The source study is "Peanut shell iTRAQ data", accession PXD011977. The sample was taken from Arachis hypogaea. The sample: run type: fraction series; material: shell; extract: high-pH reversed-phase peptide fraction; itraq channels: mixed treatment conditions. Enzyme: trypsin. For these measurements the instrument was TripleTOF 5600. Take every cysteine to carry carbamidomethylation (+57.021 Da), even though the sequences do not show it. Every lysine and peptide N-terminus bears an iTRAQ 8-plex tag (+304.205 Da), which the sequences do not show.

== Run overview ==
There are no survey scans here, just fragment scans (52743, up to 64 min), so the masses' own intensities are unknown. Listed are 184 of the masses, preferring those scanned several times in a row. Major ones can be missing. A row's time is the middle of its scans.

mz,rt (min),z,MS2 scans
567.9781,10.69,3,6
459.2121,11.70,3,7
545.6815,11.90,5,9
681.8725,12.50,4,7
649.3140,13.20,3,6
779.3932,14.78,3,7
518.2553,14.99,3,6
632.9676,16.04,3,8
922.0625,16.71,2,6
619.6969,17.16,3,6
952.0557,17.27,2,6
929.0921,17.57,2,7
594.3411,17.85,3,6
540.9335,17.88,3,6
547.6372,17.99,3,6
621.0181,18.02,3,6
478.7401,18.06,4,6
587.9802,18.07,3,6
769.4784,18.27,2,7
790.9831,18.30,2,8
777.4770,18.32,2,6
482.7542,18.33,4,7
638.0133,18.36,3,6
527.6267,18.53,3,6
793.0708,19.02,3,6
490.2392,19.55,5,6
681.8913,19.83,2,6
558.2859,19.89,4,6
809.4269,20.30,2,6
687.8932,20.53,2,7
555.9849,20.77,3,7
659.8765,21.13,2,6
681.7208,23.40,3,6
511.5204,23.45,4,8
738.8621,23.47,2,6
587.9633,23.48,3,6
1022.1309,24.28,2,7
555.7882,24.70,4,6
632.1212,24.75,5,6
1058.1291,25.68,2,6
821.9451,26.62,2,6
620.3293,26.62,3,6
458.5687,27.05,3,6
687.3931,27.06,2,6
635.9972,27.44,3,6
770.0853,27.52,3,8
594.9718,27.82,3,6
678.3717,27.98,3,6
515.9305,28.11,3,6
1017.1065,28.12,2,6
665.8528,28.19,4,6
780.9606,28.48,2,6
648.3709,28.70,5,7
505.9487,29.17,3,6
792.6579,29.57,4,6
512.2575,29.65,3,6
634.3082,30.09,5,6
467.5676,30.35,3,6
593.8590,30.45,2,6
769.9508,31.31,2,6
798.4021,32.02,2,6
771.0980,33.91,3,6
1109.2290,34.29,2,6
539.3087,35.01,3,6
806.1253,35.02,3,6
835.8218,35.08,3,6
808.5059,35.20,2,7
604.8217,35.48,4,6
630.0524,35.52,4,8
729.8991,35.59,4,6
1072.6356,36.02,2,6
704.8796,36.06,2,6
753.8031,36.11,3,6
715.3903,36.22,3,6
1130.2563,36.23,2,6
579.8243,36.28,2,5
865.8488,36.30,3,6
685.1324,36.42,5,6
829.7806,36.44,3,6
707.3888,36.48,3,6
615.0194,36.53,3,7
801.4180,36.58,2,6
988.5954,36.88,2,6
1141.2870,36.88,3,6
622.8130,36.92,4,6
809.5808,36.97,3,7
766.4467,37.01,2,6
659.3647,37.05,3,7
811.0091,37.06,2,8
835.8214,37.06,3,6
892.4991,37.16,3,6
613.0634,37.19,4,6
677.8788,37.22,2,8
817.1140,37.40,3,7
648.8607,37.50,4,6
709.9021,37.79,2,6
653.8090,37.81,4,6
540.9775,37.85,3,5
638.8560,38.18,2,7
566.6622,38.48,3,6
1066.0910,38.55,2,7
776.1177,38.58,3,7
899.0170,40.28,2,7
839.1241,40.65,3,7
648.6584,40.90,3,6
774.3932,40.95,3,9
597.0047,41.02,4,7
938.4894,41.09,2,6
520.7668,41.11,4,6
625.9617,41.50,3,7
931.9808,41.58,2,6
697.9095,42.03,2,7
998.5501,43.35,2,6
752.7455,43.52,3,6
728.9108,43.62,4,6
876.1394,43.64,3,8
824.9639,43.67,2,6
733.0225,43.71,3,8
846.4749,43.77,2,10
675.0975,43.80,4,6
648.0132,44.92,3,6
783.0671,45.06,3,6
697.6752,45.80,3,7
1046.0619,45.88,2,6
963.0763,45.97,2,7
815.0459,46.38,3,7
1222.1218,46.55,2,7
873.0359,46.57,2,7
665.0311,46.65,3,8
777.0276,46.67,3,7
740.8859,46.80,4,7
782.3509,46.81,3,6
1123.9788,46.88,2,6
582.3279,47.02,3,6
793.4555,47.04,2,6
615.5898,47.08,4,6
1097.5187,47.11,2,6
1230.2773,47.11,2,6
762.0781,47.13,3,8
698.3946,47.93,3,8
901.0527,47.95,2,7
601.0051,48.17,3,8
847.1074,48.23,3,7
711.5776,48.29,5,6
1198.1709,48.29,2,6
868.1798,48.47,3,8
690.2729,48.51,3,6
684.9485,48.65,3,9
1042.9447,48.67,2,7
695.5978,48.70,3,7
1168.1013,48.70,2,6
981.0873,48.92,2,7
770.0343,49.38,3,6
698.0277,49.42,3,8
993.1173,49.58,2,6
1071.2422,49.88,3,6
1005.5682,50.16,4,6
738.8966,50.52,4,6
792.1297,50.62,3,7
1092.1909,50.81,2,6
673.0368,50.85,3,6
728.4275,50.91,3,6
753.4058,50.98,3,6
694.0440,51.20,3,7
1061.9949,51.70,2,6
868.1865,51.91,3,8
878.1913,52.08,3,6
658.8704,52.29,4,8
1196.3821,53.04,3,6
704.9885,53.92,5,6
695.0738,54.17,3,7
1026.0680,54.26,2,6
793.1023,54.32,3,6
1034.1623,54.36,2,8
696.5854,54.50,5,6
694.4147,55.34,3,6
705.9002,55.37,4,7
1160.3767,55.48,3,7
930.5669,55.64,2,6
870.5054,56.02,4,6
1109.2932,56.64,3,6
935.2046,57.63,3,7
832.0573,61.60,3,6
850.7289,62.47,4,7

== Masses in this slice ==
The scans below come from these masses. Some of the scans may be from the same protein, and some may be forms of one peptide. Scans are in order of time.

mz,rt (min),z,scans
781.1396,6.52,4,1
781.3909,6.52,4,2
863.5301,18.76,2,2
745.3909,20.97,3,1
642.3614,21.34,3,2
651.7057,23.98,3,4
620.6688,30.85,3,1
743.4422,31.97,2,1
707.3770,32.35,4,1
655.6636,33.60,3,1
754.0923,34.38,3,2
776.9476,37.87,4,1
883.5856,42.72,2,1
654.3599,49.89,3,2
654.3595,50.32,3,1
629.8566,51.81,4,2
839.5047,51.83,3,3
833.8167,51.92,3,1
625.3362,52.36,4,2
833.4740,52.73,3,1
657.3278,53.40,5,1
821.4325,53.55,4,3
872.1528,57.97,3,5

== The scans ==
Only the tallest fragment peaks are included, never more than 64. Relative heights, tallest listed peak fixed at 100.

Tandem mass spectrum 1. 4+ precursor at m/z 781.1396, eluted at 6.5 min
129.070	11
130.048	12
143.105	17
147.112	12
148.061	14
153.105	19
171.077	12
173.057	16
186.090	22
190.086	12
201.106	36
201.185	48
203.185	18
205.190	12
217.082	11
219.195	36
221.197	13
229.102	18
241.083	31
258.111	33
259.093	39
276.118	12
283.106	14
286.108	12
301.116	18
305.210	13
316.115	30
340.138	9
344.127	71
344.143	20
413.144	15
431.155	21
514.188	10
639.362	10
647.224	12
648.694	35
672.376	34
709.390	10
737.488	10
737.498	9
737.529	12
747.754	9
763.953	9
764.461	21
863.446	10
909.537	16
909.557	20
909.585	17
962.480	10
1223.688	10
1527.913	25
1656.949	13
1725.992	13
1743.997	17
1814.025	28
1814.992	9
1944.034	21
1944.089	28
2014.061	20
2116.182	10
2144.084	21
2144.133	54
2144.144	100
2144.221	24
Leading candidate: KGDKADESAEAEPMDSTNGQE - 0.99
Protein: ERBB-3 BINDING PROTEIN 1 (Ahy_B04g071034, A0A444ZJQ9)
Labelled peaks:
ion	m/z
y1-H2O	130.048
y1	148.061
y2-H2O	258.111
y2-NH3	259.093
y2	276.118
tag ion	305.210
y3-NH3	316.115
int. PMD	344.127
int. PMDS	431.155
b10³⁺	648.694
b11³⁺	672.376
b13³⁺	747.754
b6²⁺	764.461
b3	909.557
b6	1527.913
b7	1656.949
b8-H2O	1725.992
b8	1743.997
b10	1944.089
b12	2144.144

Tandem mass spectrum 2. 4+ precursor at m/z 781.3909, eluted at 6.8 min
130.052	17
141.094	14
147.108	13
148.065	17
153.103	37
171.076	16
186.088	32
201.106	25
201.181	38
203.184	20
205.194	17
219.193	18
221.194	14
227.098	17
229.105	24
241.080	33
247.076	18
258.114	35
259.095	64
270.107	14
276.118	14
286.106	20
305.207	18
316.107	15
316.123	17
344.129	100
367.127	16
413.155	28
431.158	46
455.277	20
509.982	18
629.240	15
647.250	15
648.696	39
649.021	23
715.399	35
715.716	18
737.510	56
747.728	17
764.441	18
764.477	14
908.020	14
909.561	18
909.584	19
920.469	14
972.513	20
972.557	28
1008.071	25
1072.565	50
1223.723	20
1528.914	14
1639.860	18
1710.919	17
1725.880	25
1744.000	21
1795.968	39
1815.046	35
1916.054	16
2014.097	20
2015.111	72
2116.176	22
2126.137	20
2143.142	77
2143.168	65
Leading candidate: KGDKADESAEAEPMDSTN[Deamidated]GQE - 0.45; KGDKADESAEAEPMDSTNGQE selected as M+1 - 0.40
Protein: ERBB-3 BINDING PROTEIN 1 (Ahy_B04g071034, A0A444ZJQ9)
Labelled peaks (top candidate):
ion	m/z
y1-H2O	130.052
y2-NH3	259.095
y2	276.118
int. PMD	344.129
int. PMDS	431.158
b3²⁺	455.277
b6³⁺	509.982
b10³⁺	648.696
b12³⁺	715.399
b1	737.510
b13³⁺	747.728
b6²⁺	764.477
b9²⁺	908.020
b3	909.561
b10²⁺	972.557
b11²⁺	1008.071
b12²⁺	1072.565
b8	1744.000
b9	1815.046
b11	2015.111
b12-H2O	2126.137

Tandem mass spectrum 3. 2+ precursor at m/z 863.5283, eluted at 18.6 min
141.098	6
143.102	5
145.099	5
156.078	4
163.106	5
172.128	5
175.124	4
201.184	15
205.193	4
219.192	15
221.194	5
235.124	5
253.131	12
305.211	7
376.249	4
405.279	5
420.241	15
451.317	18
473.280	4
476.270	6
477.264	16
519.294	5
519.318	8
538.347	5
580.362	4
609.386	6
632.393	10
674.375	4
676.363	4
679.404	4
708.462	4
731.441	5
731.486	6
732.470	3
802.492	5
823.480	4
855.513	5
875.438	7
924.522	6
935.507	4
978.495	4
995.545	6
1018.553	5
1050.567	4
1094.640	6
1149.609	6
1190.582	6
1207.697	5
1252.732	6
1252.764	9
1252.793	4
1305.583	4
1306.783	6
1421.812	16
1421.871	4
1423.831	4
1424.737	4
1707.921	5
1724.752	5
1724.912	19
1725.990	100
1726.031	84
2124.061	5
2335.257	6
Leading candidate: DVLVATDVASK - 0.99
Protein: RNA helicase (Ahy_A05g021894, A0A445CYT6)
Labelled peaks:
ion	m/z
tag ion	305.211
b1	420.241
y1	451.317
b2	519.318
y2	538.347
y3	609.386
b3	632.393
y4	708.462
b5	802.492
y5	823.480
y6	924.522
b7	1018.553
y8	1094.640
y9	1207.697
y10	1306.783

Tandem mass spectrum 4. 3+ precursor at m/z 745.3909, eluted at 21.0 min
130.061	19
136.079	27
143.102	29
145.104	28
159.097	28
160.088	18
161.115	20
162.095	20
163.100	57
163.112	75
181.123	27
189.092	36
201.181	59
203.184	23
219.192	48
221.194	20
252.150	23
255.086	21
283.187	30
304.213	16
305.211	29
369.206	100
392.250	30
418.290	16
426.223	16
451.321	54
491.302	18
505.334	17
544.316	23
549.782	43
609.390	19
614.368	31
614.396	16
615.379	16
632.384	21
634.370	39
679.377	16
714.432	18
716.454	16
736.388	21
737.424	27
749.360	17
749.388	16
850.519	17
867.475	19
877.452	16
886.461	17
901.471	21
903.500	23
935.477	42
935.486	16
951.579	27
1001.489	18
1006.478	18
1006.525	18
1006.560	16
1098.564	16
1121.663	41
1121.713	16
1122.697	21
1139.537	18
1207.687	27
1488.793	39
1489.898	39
Leading candidate: SLEN[Deamidated]WAQQAGTEYK - 0.65; anything else - 0.35
Protein: AMP-dependent synthetase/ligase domain-containing protein (Ahy_A09g045562, A0A445BMM9), if the peptide is right
Labelled peaks:
ion	m/z
imm. Y	136.079
b1	392.250
y1	451.321
b2	505.334
y2	614.396
b3	634.370
b4	749.388
b5	935.477
b6	1006.525

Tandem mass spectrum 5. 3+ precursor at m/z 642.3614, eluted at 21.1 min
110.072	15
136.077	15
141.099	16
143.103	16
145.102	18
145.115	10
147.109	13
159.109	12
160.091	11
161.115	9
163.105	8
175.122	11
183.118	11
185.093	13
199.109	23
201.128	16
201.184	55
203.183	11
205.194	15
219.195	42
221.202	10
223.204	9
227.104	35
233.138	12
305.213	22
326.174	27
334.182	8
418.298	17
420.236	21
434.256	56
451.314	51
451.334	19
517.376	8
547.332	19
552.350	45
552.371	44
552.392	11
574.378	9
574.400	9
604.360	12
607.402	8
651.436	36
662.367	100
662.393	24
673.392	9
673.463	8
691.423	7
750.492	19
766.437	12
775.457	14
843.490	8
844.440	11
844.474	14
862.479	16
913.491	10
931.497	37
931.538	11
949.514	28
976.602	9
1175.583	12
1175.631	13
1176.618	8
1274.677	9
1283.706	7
Leading candidate: ELDLSSPEVVTK - 0.99
Protein: ERBB-3 BINDING PROTEIN 1 (Ahy_B04g071034, A0A444ZJQ9)
Labelled peaks:
ion	m/z
tag ion	305.213
b1	434.256
y1	451.314
b2	547.332
y2	552.371
y3	651.436
b3	662.367
y4	750.492
b4	775.457
b5-H2O	844.474
b5	862.479
b6-H2O	931.497
b6	949.514
y6	976.602
b8	1175.631
b9	1274.677

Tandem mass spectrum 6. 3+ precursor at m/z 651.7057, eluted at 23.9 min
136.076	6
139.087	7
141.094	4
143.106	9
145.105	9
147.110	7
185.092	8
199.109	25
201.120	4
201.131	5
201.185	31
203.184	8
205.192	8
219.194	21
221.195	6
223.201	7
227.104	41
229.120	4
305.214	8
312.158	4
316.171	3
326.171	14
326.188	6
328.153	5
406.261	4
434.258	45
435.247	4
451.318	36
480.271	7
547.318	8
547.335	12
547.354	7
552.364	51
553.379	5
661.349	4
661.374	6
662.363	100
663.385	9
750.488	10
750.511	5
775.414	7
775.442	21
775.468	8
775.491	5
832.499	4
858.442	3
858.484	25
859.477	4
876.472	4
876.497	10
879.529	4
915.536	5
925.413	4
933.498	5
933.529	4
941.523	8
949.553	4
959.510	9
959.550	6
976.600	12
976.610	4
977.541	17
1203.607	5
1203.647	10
Leading candidate: ELDLTTPEVVTK - 0.99
Protein: a variant or close relative of ERBB-3 BINDING PROTEIN 1 (Ahy_B04g071034, A0A444ZJQ9)
Labelled peaks:
ion	m/z
int. PE	227.104
int. LD	229.120
tag ion	305.214
int. PEV	326.171
a1	406.261
b1	434.258
y1	451.318
b2	547.335
y2	552.364
b3	662.363
y4	750.511
b4	775.442
b5-H2O	858.484
b5	876.497
y5	879.529
a6	949.553
b6-H2O	959.550
y6	976.600
b6	977.541
b8	1203.647

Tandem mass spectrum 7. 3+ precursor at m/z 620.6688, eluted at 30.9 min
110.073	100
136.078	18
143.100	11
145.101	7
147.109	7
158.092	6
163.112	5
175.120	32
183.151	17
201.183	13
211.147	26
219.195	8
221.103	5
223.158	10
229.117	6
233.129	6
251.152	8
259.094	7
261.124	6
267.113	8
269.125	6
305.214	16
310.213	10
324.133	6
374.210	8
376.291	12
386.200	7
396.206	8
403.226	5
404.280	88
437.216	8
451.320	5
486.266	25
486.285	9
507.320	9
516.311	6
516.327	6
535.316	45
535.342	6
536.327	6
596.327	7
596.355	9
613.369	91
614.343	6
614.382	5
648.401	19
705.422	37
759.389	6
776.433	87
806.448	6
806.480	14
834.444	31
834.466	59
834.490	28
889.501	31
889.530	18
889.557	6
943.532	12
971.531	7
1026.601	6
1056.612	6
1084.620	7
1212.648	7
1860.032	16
Leading candidate: VMLGEHLYPLVER - 0.99
Protein: Polyadenylate-binding protein (Ahy_B09g099273, A0A444XTB3)
Labelled peaks:
ion	m/z
imm. H	110.073
imm. Y	136.078
y1-NH3	158.092
y1	175.120
int. VE	229.117
int. YP-CO	233.129
int. YP	261.124
tag ion	305.214
int. PLV	310.213
a1	376.291
y3-NH3	386.200
y3	403.226
b1	404.280
int. LGEH	437.216
b6²⁺	486.266
a2	507.320
y4	516.311
b2	535.316
y5	613.369
b3	648.401
b4	705.422
y6-NH3	759.389
y6	776.433
b5	834.466
y7	889.501
a6	943.532
b6	971.531
a7	1056.612
b7	1084.620
y10	1212.648
parent	1860.032

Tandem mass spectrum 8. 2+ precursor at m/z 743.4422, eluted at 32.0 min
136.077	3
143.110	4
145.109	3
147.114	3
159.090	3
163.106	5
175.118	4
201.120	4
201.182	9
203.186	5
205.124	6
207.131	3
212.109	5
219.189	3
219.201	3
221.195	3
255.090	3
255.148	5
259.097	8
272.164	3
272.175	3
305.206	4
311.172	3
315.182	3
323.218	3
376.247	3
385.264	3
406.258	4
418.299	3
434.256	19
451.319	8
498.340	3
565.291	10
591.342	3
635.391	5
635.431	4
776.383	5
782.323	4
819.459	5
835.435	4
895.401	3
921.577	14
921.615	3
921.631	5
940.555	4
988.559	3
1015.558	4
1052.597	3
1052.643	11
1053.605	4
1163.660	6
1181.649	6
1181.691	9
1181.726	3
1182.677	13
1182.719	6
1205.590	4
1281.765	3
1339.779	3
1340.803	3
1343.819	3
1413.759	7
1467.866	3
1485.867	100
Leading candidate: EMPNVLILPR - 0.99
Protein: D-isomer specific 2-hydroxyacid dehydrogenase NAD-binding domain-containing protein (Ahy_A04g018105, A0A445DCW1)
Labelled peaks:
ion	m/z
y1	175.118
y2-NH3	255.148
y2	272.175
a1	406.258
b1	434.256
y4	498.340
b2	565.291
b4	776.383
y8	921.577
b6	988.559
y9	1052.643
parent	1485.867

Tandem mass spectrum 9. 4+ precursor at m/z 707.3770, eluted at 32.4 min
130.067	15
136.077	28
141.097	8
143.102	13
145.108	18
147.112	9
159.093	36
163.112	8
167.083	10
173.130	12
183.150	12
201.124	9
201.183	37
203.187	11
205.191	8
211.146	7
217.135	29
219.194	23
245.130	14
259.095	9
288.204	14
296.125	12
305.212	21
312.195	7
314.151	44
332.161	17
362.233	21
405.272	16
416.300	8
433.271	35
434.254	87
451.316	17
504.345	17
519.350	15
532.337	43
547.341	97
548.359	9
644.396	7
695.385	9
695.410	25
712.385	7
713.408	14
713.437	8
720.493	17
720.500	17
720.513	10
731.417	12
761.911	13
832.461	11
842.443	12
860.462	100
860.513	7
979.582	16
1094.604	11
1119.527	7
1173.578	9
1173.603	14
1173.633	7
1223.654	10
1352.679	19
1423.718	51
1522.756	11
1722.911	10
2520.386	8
Leading candidate: ELPSEPFSLVAEEDSGDLRK - 0.99
Protein: 3'(2'),5'-bisphosphate nucleotidase (Ahy_B03g062042, A0A444ZSZ3)
Labelled peaks:
ion	m/z
int. SL	201.124
tag ion	305.212
int. PFS-H2O	314.151
int. PFS	332.161
b1	434.254
y1	451.316
a2	519.350
b2	547.341
b3	644.396
b4-H2O	713.408
y3	720.500
b4	731.417
y11²⁺	761.911
b5-H2O	842.443
b5	860.462
y6	979.582
y7	1094.604
b8-H2O	1173.603
y8	1223.654
y9	1352.679
y10	1423.718
y13	1722.911

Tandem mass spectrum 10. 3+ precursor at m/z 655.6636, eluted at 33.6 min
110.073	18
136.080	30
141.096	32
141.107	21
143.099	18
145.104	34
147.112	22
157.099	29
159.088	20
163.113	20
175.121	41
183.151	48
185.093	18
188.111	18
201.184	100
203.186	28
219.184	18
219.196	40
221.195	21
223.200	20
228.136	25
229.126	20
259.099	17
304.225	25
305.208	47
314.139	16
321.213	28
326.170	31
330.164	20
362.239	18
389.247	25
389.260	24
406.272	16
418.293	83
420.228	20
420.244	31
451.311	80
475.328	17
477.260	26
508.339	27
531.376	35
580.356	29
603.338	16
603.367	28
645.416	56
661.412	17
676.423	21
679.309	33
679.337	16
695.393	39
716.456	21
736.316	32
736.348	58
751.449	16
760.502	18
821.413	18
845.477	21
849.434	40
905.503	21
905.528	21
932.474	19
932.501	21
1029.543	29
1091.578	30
Leading candidate: DGSDGLSPSELVDTLR - 0.99
Protein: Phosphoribosylglycinamide formyltransferase, chloroplastic (Ahy_A06g028977, A0A445CS42)
Labelled peaks:
ion	m/z
y1	175.121
y3	389.247
b1	420.244
b2	477.260
y5	603.338
b4	679.309
b5	736.348
y7	845.477
b6	849.434
y8	932.501
y9	1029.543

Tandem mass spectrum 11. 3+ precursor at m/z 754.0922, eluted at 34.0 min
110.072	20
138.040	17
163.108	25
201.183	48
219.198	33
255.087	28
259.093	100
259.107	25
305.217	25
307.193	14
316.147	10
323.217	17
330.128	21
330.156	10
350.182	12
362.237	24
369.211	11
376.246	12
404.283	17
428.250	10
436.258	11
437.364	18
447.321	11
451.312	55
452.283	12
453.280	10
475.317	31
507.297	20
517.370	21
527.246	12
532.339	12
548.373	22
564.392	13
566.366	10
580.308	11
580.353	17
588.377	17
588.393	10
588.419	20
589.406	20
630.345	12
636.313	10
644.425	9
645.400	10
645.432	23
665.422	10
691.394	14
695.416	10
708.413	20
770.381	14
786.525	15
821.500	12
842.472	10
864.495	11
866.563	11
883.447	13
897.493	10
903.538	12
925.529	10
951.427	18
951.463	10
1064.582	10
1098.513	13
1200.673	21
Leading candidate: no reliable match

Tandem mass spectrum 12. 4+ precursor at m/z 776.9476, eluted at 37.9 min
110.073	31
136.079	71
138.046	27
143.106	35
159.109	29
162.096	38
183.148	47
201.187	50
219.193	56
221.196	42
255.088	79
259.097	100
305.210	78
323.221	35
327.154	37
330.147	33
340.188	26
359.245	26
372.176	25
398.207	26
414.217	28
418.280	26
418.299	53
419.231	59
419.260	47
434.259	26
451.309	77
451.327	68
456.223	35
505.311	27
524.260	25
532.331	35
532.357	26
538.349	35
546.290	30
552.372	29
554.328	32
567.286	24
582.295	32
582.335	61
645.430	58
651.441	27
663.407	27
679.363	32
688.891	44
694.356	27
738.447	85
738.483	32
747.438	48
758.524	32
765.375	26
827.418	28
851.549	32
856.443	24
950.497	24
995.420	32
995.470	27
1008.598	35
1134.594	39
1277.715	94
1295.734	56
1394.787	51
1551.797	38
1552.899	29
Leading candidate: LPHLQDSVTVVGYPLGGDTISVTK - 0.90
Protein: Protease Do-like PDZ domain-containing protein (Ahy_A02g006014, A0A445E8X9)
Labelled peaks:
ion	m/z
imm. H	110.073
imm. Y	136.079
b1	418.299
int. VVGY	419.231
y1	451.327
y2	552.372
y9-H2O²⁺	582.335
y3	651.441
b10-H2O²⁺	688.891
b11-H2O²⁺	738.447
y4	738.483
b11²⁺	747.438
y5	851.549
b6	1008.598
b9-H2O	1277.715
b9	1295.734
b10	1394.787

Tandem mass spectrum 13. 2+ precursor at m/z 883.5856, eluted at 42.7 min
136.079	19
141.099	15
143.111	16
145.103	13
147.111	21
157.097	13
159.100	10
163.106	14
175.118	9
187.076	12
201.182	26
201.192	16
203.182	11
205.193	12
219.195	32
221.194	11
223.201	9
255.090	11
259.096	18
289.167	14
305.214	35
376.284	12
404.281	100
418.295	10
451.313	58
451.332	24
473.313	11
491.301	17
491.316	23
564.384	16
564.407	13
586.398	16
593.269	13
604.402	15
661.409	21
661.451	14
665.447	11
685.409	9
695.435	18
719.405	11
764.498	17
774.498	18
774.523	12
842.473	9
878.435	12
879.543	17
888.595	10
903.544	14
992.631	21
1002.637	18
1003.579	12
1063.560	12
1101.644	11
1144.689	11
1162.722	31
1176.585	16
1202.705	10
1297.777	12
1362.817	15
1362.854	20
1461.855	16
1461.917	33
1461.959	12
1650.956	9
Leading candidate: VSIGILDVTLK - 0.99
Protein: Peptidyl-prolyl cis-trans isomerase (Ahy_A09g041391, A0A445BCM2)
Labelled peaks:
ion	m/z
tag ion	305.214
a1	376.284
b1	404.281
y1	451.313
b2	491.316
y2	564.407
b3-H2O	586.398
b3	604.402
b4	661.409
y3	665.447
b5	774.498
y5	879.543
y6	992.631
y8	1162.722
y10	1362.854

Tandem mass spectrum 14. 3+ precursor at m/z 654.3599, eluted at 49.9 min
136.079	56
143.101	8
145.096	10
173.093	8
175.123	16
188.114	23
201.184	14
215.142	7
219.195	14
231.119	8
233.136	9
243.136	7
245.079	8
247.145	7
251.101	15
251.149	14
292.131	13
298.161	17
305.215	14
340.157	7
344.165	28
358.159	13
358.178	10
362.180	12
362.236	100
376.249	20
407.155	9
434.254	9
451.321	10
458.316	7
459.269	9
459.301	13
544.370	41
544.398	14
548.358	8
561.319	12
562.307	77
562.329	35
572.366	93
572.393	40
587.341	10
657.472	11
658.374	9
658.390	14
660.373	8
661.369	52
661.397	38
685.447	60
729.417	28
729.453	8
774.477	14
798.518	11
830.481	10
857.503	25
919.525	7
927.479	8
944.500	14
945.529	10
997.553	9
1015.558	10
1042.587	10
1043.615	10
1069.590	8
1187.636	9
Leading candidate: AADVITAANTAAEVALR - 0.99
Protein: ERBB-3 BINDING PROTEIN 1 (Ahy_B04g071034, A0A444ZJQ9)
Labelled peaks:
ion	m/z
b1	376.249
y4	458.316
b3	562.307
y5	587.341
y6	658.390
b4	661.369
y7	729.417
b5	774.477
y8	830.481
b6-H2O	857.503
y9-NH3	927.479
y9	944.500
y10-H2O	997.553
y10	1015.558
y12	1187.636

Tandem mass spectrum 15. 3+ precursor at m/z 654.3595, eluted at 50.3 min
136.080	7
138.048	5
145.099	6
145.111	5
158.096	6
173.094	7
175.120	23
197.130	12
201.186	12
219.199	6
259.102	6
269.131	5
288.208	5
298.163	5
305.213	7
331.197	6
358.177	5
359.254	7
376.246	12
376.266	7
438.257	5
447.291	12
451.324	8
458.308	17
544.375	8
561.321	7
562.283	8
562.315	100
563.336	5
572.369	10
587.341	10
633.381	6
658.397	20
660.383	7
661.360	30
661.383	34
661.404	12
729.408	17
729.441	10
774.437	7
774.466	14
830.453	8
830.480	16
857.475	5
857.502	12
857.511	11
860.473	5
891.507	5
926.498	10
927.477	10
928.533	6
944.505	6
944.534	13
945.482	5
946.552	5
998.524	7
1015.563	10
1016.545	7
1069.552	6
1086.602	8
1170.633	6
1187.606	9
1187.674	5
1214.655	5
The same precursor as scan 14 and at about the same time. Recurring here: scan 14's b4, b5, y4, y5, y6, y8, y9 and y10.
Leading candidate: AADVITAANTAAEVALR - 0.99
Protein: ERBB-3 BINDING PROTEIN 1 (Ahy_B04g071034, A0A444ZJQ9)
Labelled peaks:
ion	m/z
int. TA-CO	145.099
int. TA	173.094
y1	175.120
y2	288.208
tag ion	305.213
b1	376.246
b2	447.291
y4	458.308
b3	562.315
y5	587.341
y6	658.397
b4	661.383
b5	774.466
y8	830.480
b6-H2O	857.502
y9-H2O	926.498
y9-NH3	927.477
b7-H2O	928.533
y9	944.505
b7	946.552
y10-NH3	998.524
y10	1015.563
y11-NH3	1069.552
y11	1086.602
y12-NH3	1170.633
b10-H2O	1214.655

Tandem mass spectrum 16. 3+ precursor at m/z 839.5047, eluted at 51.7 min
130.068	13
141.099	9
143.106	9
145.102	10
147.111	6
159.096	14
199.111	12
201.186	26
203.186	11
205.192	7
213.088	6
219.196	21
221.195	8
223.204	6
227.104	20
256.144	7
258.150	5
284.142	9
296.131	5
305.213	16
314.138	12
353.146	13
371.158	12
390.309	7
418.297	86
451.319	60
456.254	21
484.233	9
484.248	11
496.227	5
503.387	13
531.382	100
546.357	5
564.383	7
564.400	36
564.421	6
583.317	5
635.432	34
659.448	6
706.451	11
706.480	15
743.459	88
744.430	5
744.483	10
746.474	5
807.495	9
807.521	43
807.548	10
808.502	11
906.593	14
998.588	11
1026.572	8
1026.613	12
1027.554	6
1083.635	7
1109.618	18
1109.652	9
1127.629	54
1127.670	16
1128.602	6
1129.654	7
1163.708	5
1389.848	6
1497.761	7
Leading candidate: LLPDPWTPESGLVTAALK - 0.99
Protein: AMP-dependent synthetase/ligase domain-containing protein (Ahy_A09g045562, A0A445BMM9)
Labelled peaks:
ion	m/z
int. PD	213.088
int. PE	227.104
tag ion	305.213
int. PESG	371.158
a1	390.309
b1	418.297
y1	451.319
a2	503.387
b2	531.382
y2	564.400
y3	635.432
y4	706.480
b4	743.459
y5	807.521
y6	906.593
b6	1026.613
b7-H2O	1109.618
b7	1127.629
y9	1163.708
y11	1389.848
b11	1497.761

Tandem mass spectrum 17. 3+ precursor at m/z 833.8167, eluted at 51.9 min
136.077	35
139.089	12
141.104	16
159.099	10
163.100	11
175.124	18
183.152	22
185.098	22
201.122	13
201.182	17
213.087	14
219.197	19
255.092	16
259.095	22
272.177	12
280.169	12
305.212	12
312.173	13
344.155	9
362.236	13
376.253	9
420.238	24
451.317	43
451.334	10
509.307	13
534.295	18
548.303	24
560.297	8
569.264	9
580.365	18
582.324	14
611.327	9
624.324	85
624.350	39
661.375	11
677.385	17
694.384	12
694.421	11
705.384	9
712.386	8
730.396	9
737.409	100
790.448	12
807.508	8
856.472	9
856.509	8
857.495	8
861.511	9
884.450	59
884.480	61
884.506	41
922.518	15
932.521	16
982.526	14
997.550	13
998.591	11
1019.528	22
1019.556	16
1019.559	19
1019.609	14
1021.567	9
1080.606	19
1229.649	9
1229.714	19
Leading candidate: GFDLFITTAPIPDLNEK - 0.99
Protein: Peptidyl-prolyl cis-trans isomerase (Ahy_A09g041391, A0A445BCM2)
Labelled peaks:
ion	m/z
tag ion	305.212
b1	362.236
y1	451.317
b2	509.307
y2	580.365
b3	624.324
y3-NH3	677.385
b4	737.409
y4-NH3	790.448
b5	884.480
y5	922.518
b6	997.550
y6	1019.559
b7-H2O	1080.606
y8	1229.714

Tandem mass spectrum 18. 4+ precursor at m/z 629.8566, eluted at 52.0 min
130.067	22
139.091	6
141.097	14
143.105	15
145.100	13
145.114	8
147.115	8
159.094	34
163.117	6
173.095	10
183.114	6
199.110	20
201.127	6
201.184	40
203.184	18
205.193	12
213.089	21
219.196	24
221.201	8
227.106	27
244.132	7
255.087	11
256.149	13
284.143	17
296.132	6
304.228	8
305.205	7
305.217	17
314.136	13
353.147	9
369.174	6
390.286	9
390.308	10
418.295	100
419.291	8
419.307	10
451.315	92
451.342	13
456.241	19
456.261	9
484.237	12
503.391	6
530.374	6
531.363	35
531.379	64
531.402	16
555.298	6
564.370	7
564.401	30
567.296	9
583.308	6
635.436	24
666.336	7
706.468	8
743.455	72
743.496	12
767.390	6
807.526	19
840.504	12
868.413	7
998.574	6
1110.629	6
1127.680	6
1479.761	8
The same neutral mass as scan 16, at another charge and at about the same time. Recurring here: scan 16's b1, b2, b4, y1, y2, y3, y4 and y5.
Leading candidate: LLPDPWTPESGLVTAALK - 0.99
Protein: AMP-dependent synthetase/ligase domain-containing protein (Ahy_A09g045562, A0A445BMM9)
Labelled peaks:
ion	m/z
b1	418.295
y1	451.315
int. PESGL	484.237
b2	531.379
y2	564.401
int. PESGLV	583.308
y3	635.436
y4	706.468
b4	743.455
y5	807.526
b5	840.504
b11-H2O	1479.761

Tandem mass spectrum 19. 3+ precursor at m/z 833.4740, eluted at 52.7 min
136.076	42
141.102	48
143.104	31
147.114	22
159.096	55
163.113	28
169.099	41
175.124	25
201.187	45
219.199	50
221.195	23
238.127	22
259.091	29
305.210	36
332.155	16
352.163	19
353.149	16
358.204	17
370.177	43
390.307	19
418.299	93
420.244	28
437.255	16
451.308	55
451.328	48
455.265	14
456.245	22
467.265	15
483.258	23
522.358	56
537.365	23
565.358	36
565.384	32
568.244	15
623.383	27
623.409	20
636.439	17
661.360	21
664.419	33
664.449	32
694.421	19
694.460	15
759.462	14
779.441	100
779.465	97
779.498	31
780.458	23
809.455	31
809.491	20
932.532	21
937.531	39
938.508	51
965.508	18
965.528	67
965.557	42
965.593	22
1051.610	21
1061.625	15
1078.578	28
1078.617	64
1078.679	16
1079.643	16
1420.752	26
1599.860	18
Leading candidate: LFVDWIPASNLEDATAK - 0.99
Protein: CTP synthase (Ahy_A01g004014, A0A445EUK3)
Labelled peaks:
ion	m/z
tag ion	305.210
a1	390.307
b1	418.299
int. PASNL	483.258
y2	522.358
a2	537.365
b2	565.358
y3	623.409
a3	636.439
b4	779.465
y5	809.455
y6	938.508
b5	965.528
y7	1051.610
b6	1078.617
y11	1420.752

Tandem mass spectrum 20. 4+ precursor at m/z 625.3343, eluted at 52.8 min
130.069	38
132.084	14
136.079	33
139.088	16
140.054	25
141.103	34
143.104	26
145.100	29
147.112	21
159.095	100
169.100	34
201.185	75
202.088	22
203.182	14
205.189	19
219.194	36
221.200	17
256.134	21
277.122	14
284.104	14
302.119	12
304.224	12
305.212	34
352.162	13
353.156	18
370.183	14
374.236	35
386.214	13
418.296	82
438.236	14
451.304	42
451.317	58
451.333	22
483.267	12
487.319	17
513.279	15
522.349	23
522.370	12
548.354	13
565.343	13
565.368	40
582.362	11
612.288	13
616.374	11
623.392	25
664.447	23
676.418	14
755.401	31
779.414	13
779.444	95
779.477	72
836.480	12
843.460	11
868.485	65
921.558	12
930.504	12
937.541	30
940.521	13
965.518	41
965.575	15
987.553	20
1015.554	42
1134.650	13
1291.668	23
The same neutral mass as scan 19, in a different charge state and at about the same time. Recurring here: scan 19's b1, b2 and y2.
Leading candidate: LFVDWIPASNLEDATAK - 0.90
Protein: CTP synthase (Ahy_A01g004014, A0A445EUK3)
Labelled peaks:
ion	m/z
imm. W	159.095
tag ion	305.212
b1	418.296
y1	451.317
y2	522.349
b2	565.368
y3	623.392
b3	664.447
y4-H2O	676.418

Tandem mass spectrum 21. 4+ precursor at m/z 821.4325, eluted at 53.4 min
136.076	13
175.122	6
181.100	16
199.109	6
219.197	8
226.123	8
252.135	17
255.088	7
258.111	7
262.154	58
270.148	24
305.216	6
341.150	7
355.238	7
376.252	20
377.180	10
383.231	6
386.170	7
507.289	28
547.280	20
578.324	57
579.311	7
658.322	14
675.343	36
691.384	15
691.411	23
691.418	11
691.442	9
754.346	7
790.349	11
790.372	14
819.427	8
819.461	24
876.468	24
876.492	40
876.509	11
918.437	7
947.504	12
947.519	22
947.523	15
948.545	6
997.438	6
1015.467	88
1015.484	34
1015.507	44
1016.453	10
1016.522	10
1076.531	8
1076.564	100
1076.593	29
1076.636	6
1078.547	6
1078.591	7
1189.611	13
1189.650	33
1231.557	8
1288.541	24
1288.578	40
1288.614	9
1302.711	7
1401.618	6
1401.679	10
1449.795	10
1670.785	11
Leading candidate: AMALQGAEILFYPTAIGSEPQDQGLDSR - 0.99
Protein: N-carbamoylputrescine amidase (Ahy_A02g006950, A0A445EBD9)
Labelled peaks:
ion	m/z
imm. Y	136.076
y1	175.122
int. PT	199.109
int. GAE	258.111
y2	262.154
tag ion	305.216
b1	376.252
y3	377.180
int. PTAI	383.231
int. QGAE	386.170
b2	507.289
y5	547.280
b3	578.324
y6-NH3	658.322
y6	675.343
b4	691.411
y7	790.372
b5	819.461
b6	876.492
y8	918.437
b7	947.523
y9	1015.484
b8	1076.564
b9	1189.650
y11	1231.557
y12	1288.578
y13	1401.679
b11	1449.795
y16	1670.785

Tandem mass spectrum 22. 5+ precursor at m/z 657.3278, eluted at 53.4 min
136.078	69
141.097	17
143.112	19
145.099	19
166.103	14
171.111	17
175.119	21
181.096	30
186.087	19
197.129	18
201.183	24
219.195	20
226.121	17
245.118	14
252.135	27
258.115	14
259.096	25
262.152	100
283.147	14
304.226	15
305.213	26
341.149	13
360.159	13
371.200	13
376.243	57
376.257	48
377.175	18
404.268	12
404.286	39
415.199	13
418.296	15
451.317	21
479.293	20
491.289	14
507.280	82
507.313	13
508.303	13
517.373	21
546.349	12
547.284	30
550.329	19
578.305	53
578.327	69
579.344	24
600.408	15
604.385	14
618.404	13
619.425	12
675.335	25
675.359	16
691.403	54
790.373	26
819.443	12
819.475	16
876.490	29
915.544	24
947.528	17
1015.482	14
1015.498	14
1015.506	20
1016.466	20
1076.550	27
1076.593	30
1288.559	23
Same neutral mass as scan 21, at another charge and at about the same time. Shared peaks include scan 21's y1, y2, y3, y5, y6, y7, y9 and y12.
Leading candidate: AMALQGAEILFYPTAIGSEPQDQGLDSR - 0.99
Protein: N-carbamoylputrescine amidase (Ahy_A02g006950, A0A445EBD9)
Labelled peaks:
ion	m/z
imm. Y	136.078
int. IG	171.111
y1	175.119
int. QG	186.087
y2	262.152
tag ion	305.213
b1	376.243
y3	377.175
a2	479.293
b2	507.280
y5	547.284
a3	550.329
b3	578.327
y6	675.335
b4	691.403
y7	790.373
b5	819.475
b6	876.490
b7	947.528
y9	1015.482
b8	1076.550
y12	1288.559

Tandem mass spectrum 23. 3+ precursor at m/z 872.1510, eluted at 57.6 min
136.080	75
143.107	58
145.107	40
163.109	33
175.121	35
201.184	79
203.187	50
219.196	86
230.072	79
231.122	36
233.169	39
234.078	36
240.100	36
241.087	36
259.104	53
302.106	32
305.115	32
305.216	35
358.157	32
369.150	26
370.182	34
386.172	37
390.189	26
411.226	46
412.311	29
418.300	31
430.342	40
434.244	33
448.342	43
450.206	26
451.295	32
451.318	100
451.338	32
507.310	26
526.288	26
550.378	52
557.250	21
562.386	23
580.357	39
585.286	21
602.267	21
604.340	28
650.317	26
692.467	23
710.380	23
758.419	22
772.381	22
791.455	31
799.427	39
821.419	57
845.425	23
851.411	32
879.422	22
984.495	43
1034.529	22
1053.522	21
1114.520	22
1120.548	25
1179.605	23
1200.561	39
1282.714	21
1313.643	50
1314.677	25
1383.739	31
Leading candidate: no confident match

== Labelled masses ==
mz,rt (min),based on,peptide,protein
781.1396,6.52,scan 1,KGDKADESAEAEPMDSTNGQE,ERBB-3 BINDING PROTEIN 1 (A0A444ZJQ9)
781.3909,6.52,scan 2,KGDKADESAEAEPMDSTN[Deamidated]GQE (uncertain),ERBB-3 BINDING PROTEIN 1 (A0A444ZJQ9)
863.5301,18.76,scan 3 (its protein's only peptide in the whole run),DVLVATDVASK,RNA helicase (A0A445CYT6) (rests on one peptide)
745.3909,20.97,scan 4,SLEN[Deamidated]WAQQAGTEYK (uncertain),"AMP-dependent synthetase/ligase domain-containing protein (A0A445BMM9), if the peptide is right"
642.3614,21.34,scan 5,ELDLSSPEVVTK,ERBB-3 BINDING PROTEIN 1 (A0A444ZJQ9)
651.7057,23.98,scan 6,ELDLTTPEVVTK,a variant or close relative of ERBB-3 BINDING PROTEIN 1 (A0A444ZJQ9)
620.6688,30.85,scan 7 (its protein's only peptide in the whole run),VMLGEHLYPLVER,Polyadenylate-binding protein (A0A444XTB3) (rests on one peptide)
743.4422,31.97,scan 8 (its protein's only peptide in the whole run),EMPNVLILPR,D-isomer specific 2-hydroxyacid dehydrogenase NAD-binding domain-containing protein (A0A445DCW1) (rests on one peptide)
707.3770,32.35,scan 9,ELPSEPFSLVAEEDSGDLRK,"3'(2'),5'-bisphosphate nucleotidase (A0A444ZSZ3)"
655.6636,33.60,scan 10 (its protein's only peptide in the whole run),DGSDGLSPSELVDTLR,"Phosphoribosylglycinamide formyltransferase, chloroplastic (A0A445CS42) (rests on one peptide)"
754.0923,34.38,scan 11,unknown,-
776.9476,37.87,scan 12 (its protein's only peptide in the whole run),LPHLQDSVTVVGYPLGGDTISVTK,Protease Do-like PDZ domain-containing protein (A0A445E8X9) (rests on one peptide)
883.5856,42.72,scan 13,VSIGILDVTLK,Peptidyl-prolyl cis-trans isomerase (A0A445BCM2)
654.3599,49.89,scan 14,AADVITAANTAAEVALR,ERBB-3 BINDING PROTEIN 1 (A0A444ZJQ9)
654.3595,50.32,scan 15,AADVITAANTAAEVALR,ERBB-3 BINDING PROTEIN 1 (A0A444ZJQ9)
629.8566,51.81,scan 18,LLPDPWTPESGLVTAALK,AMP-dependent synthetase/ligase domain-containing protein (A0A445BMM9)
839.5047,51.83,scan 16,LLPDPWTPESGLVTAALK,AMP-dependent synthetase/ligase domain-containing protein (A0A445BMM9)
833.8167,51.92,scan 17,GFDLFITTAPIPDLNEK,Peptidyl-prolyl cis-trans isomerase (A0A445BCM2)
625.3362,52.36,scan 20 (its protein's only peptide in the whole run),LFVDWIPASNLEDATAK,CTP synthase (A0A445EUK3) (rests on one peptide)
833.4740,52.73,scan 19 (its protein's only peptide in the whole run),LFVDWIPASNLEDATAK,CTP synthase (A0A445EUK3) (rests on one peptide)
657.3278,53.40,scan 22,AMALQGAEILFYPTAIGSEPQDQGLDSR,N-carbamoylputrescine amidase (A0A445EBD9)
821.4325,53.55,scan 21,AMALQGAEILFYPTAIGSEPQDQGLDSR,N-carbamoylputrescine amidase (A0A445EBD9)
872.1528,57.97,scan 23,unknown,-

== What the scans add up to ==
- Scans 1, 2, 5, 6, 14 and 15: 4 peptides of ERBB-3 BINDING PROTEIN 1 (Ahy_B04g071034, A0A444ZJQ9) or of its close relatives.
- Scans 13 and 17: 2 peptides of Peptidyl-prolyl cis-trans isomerase (Ahy_A09g041391, A0A445BCM2). These scans cover residues 171-187 and 217-227 of its 230 residues.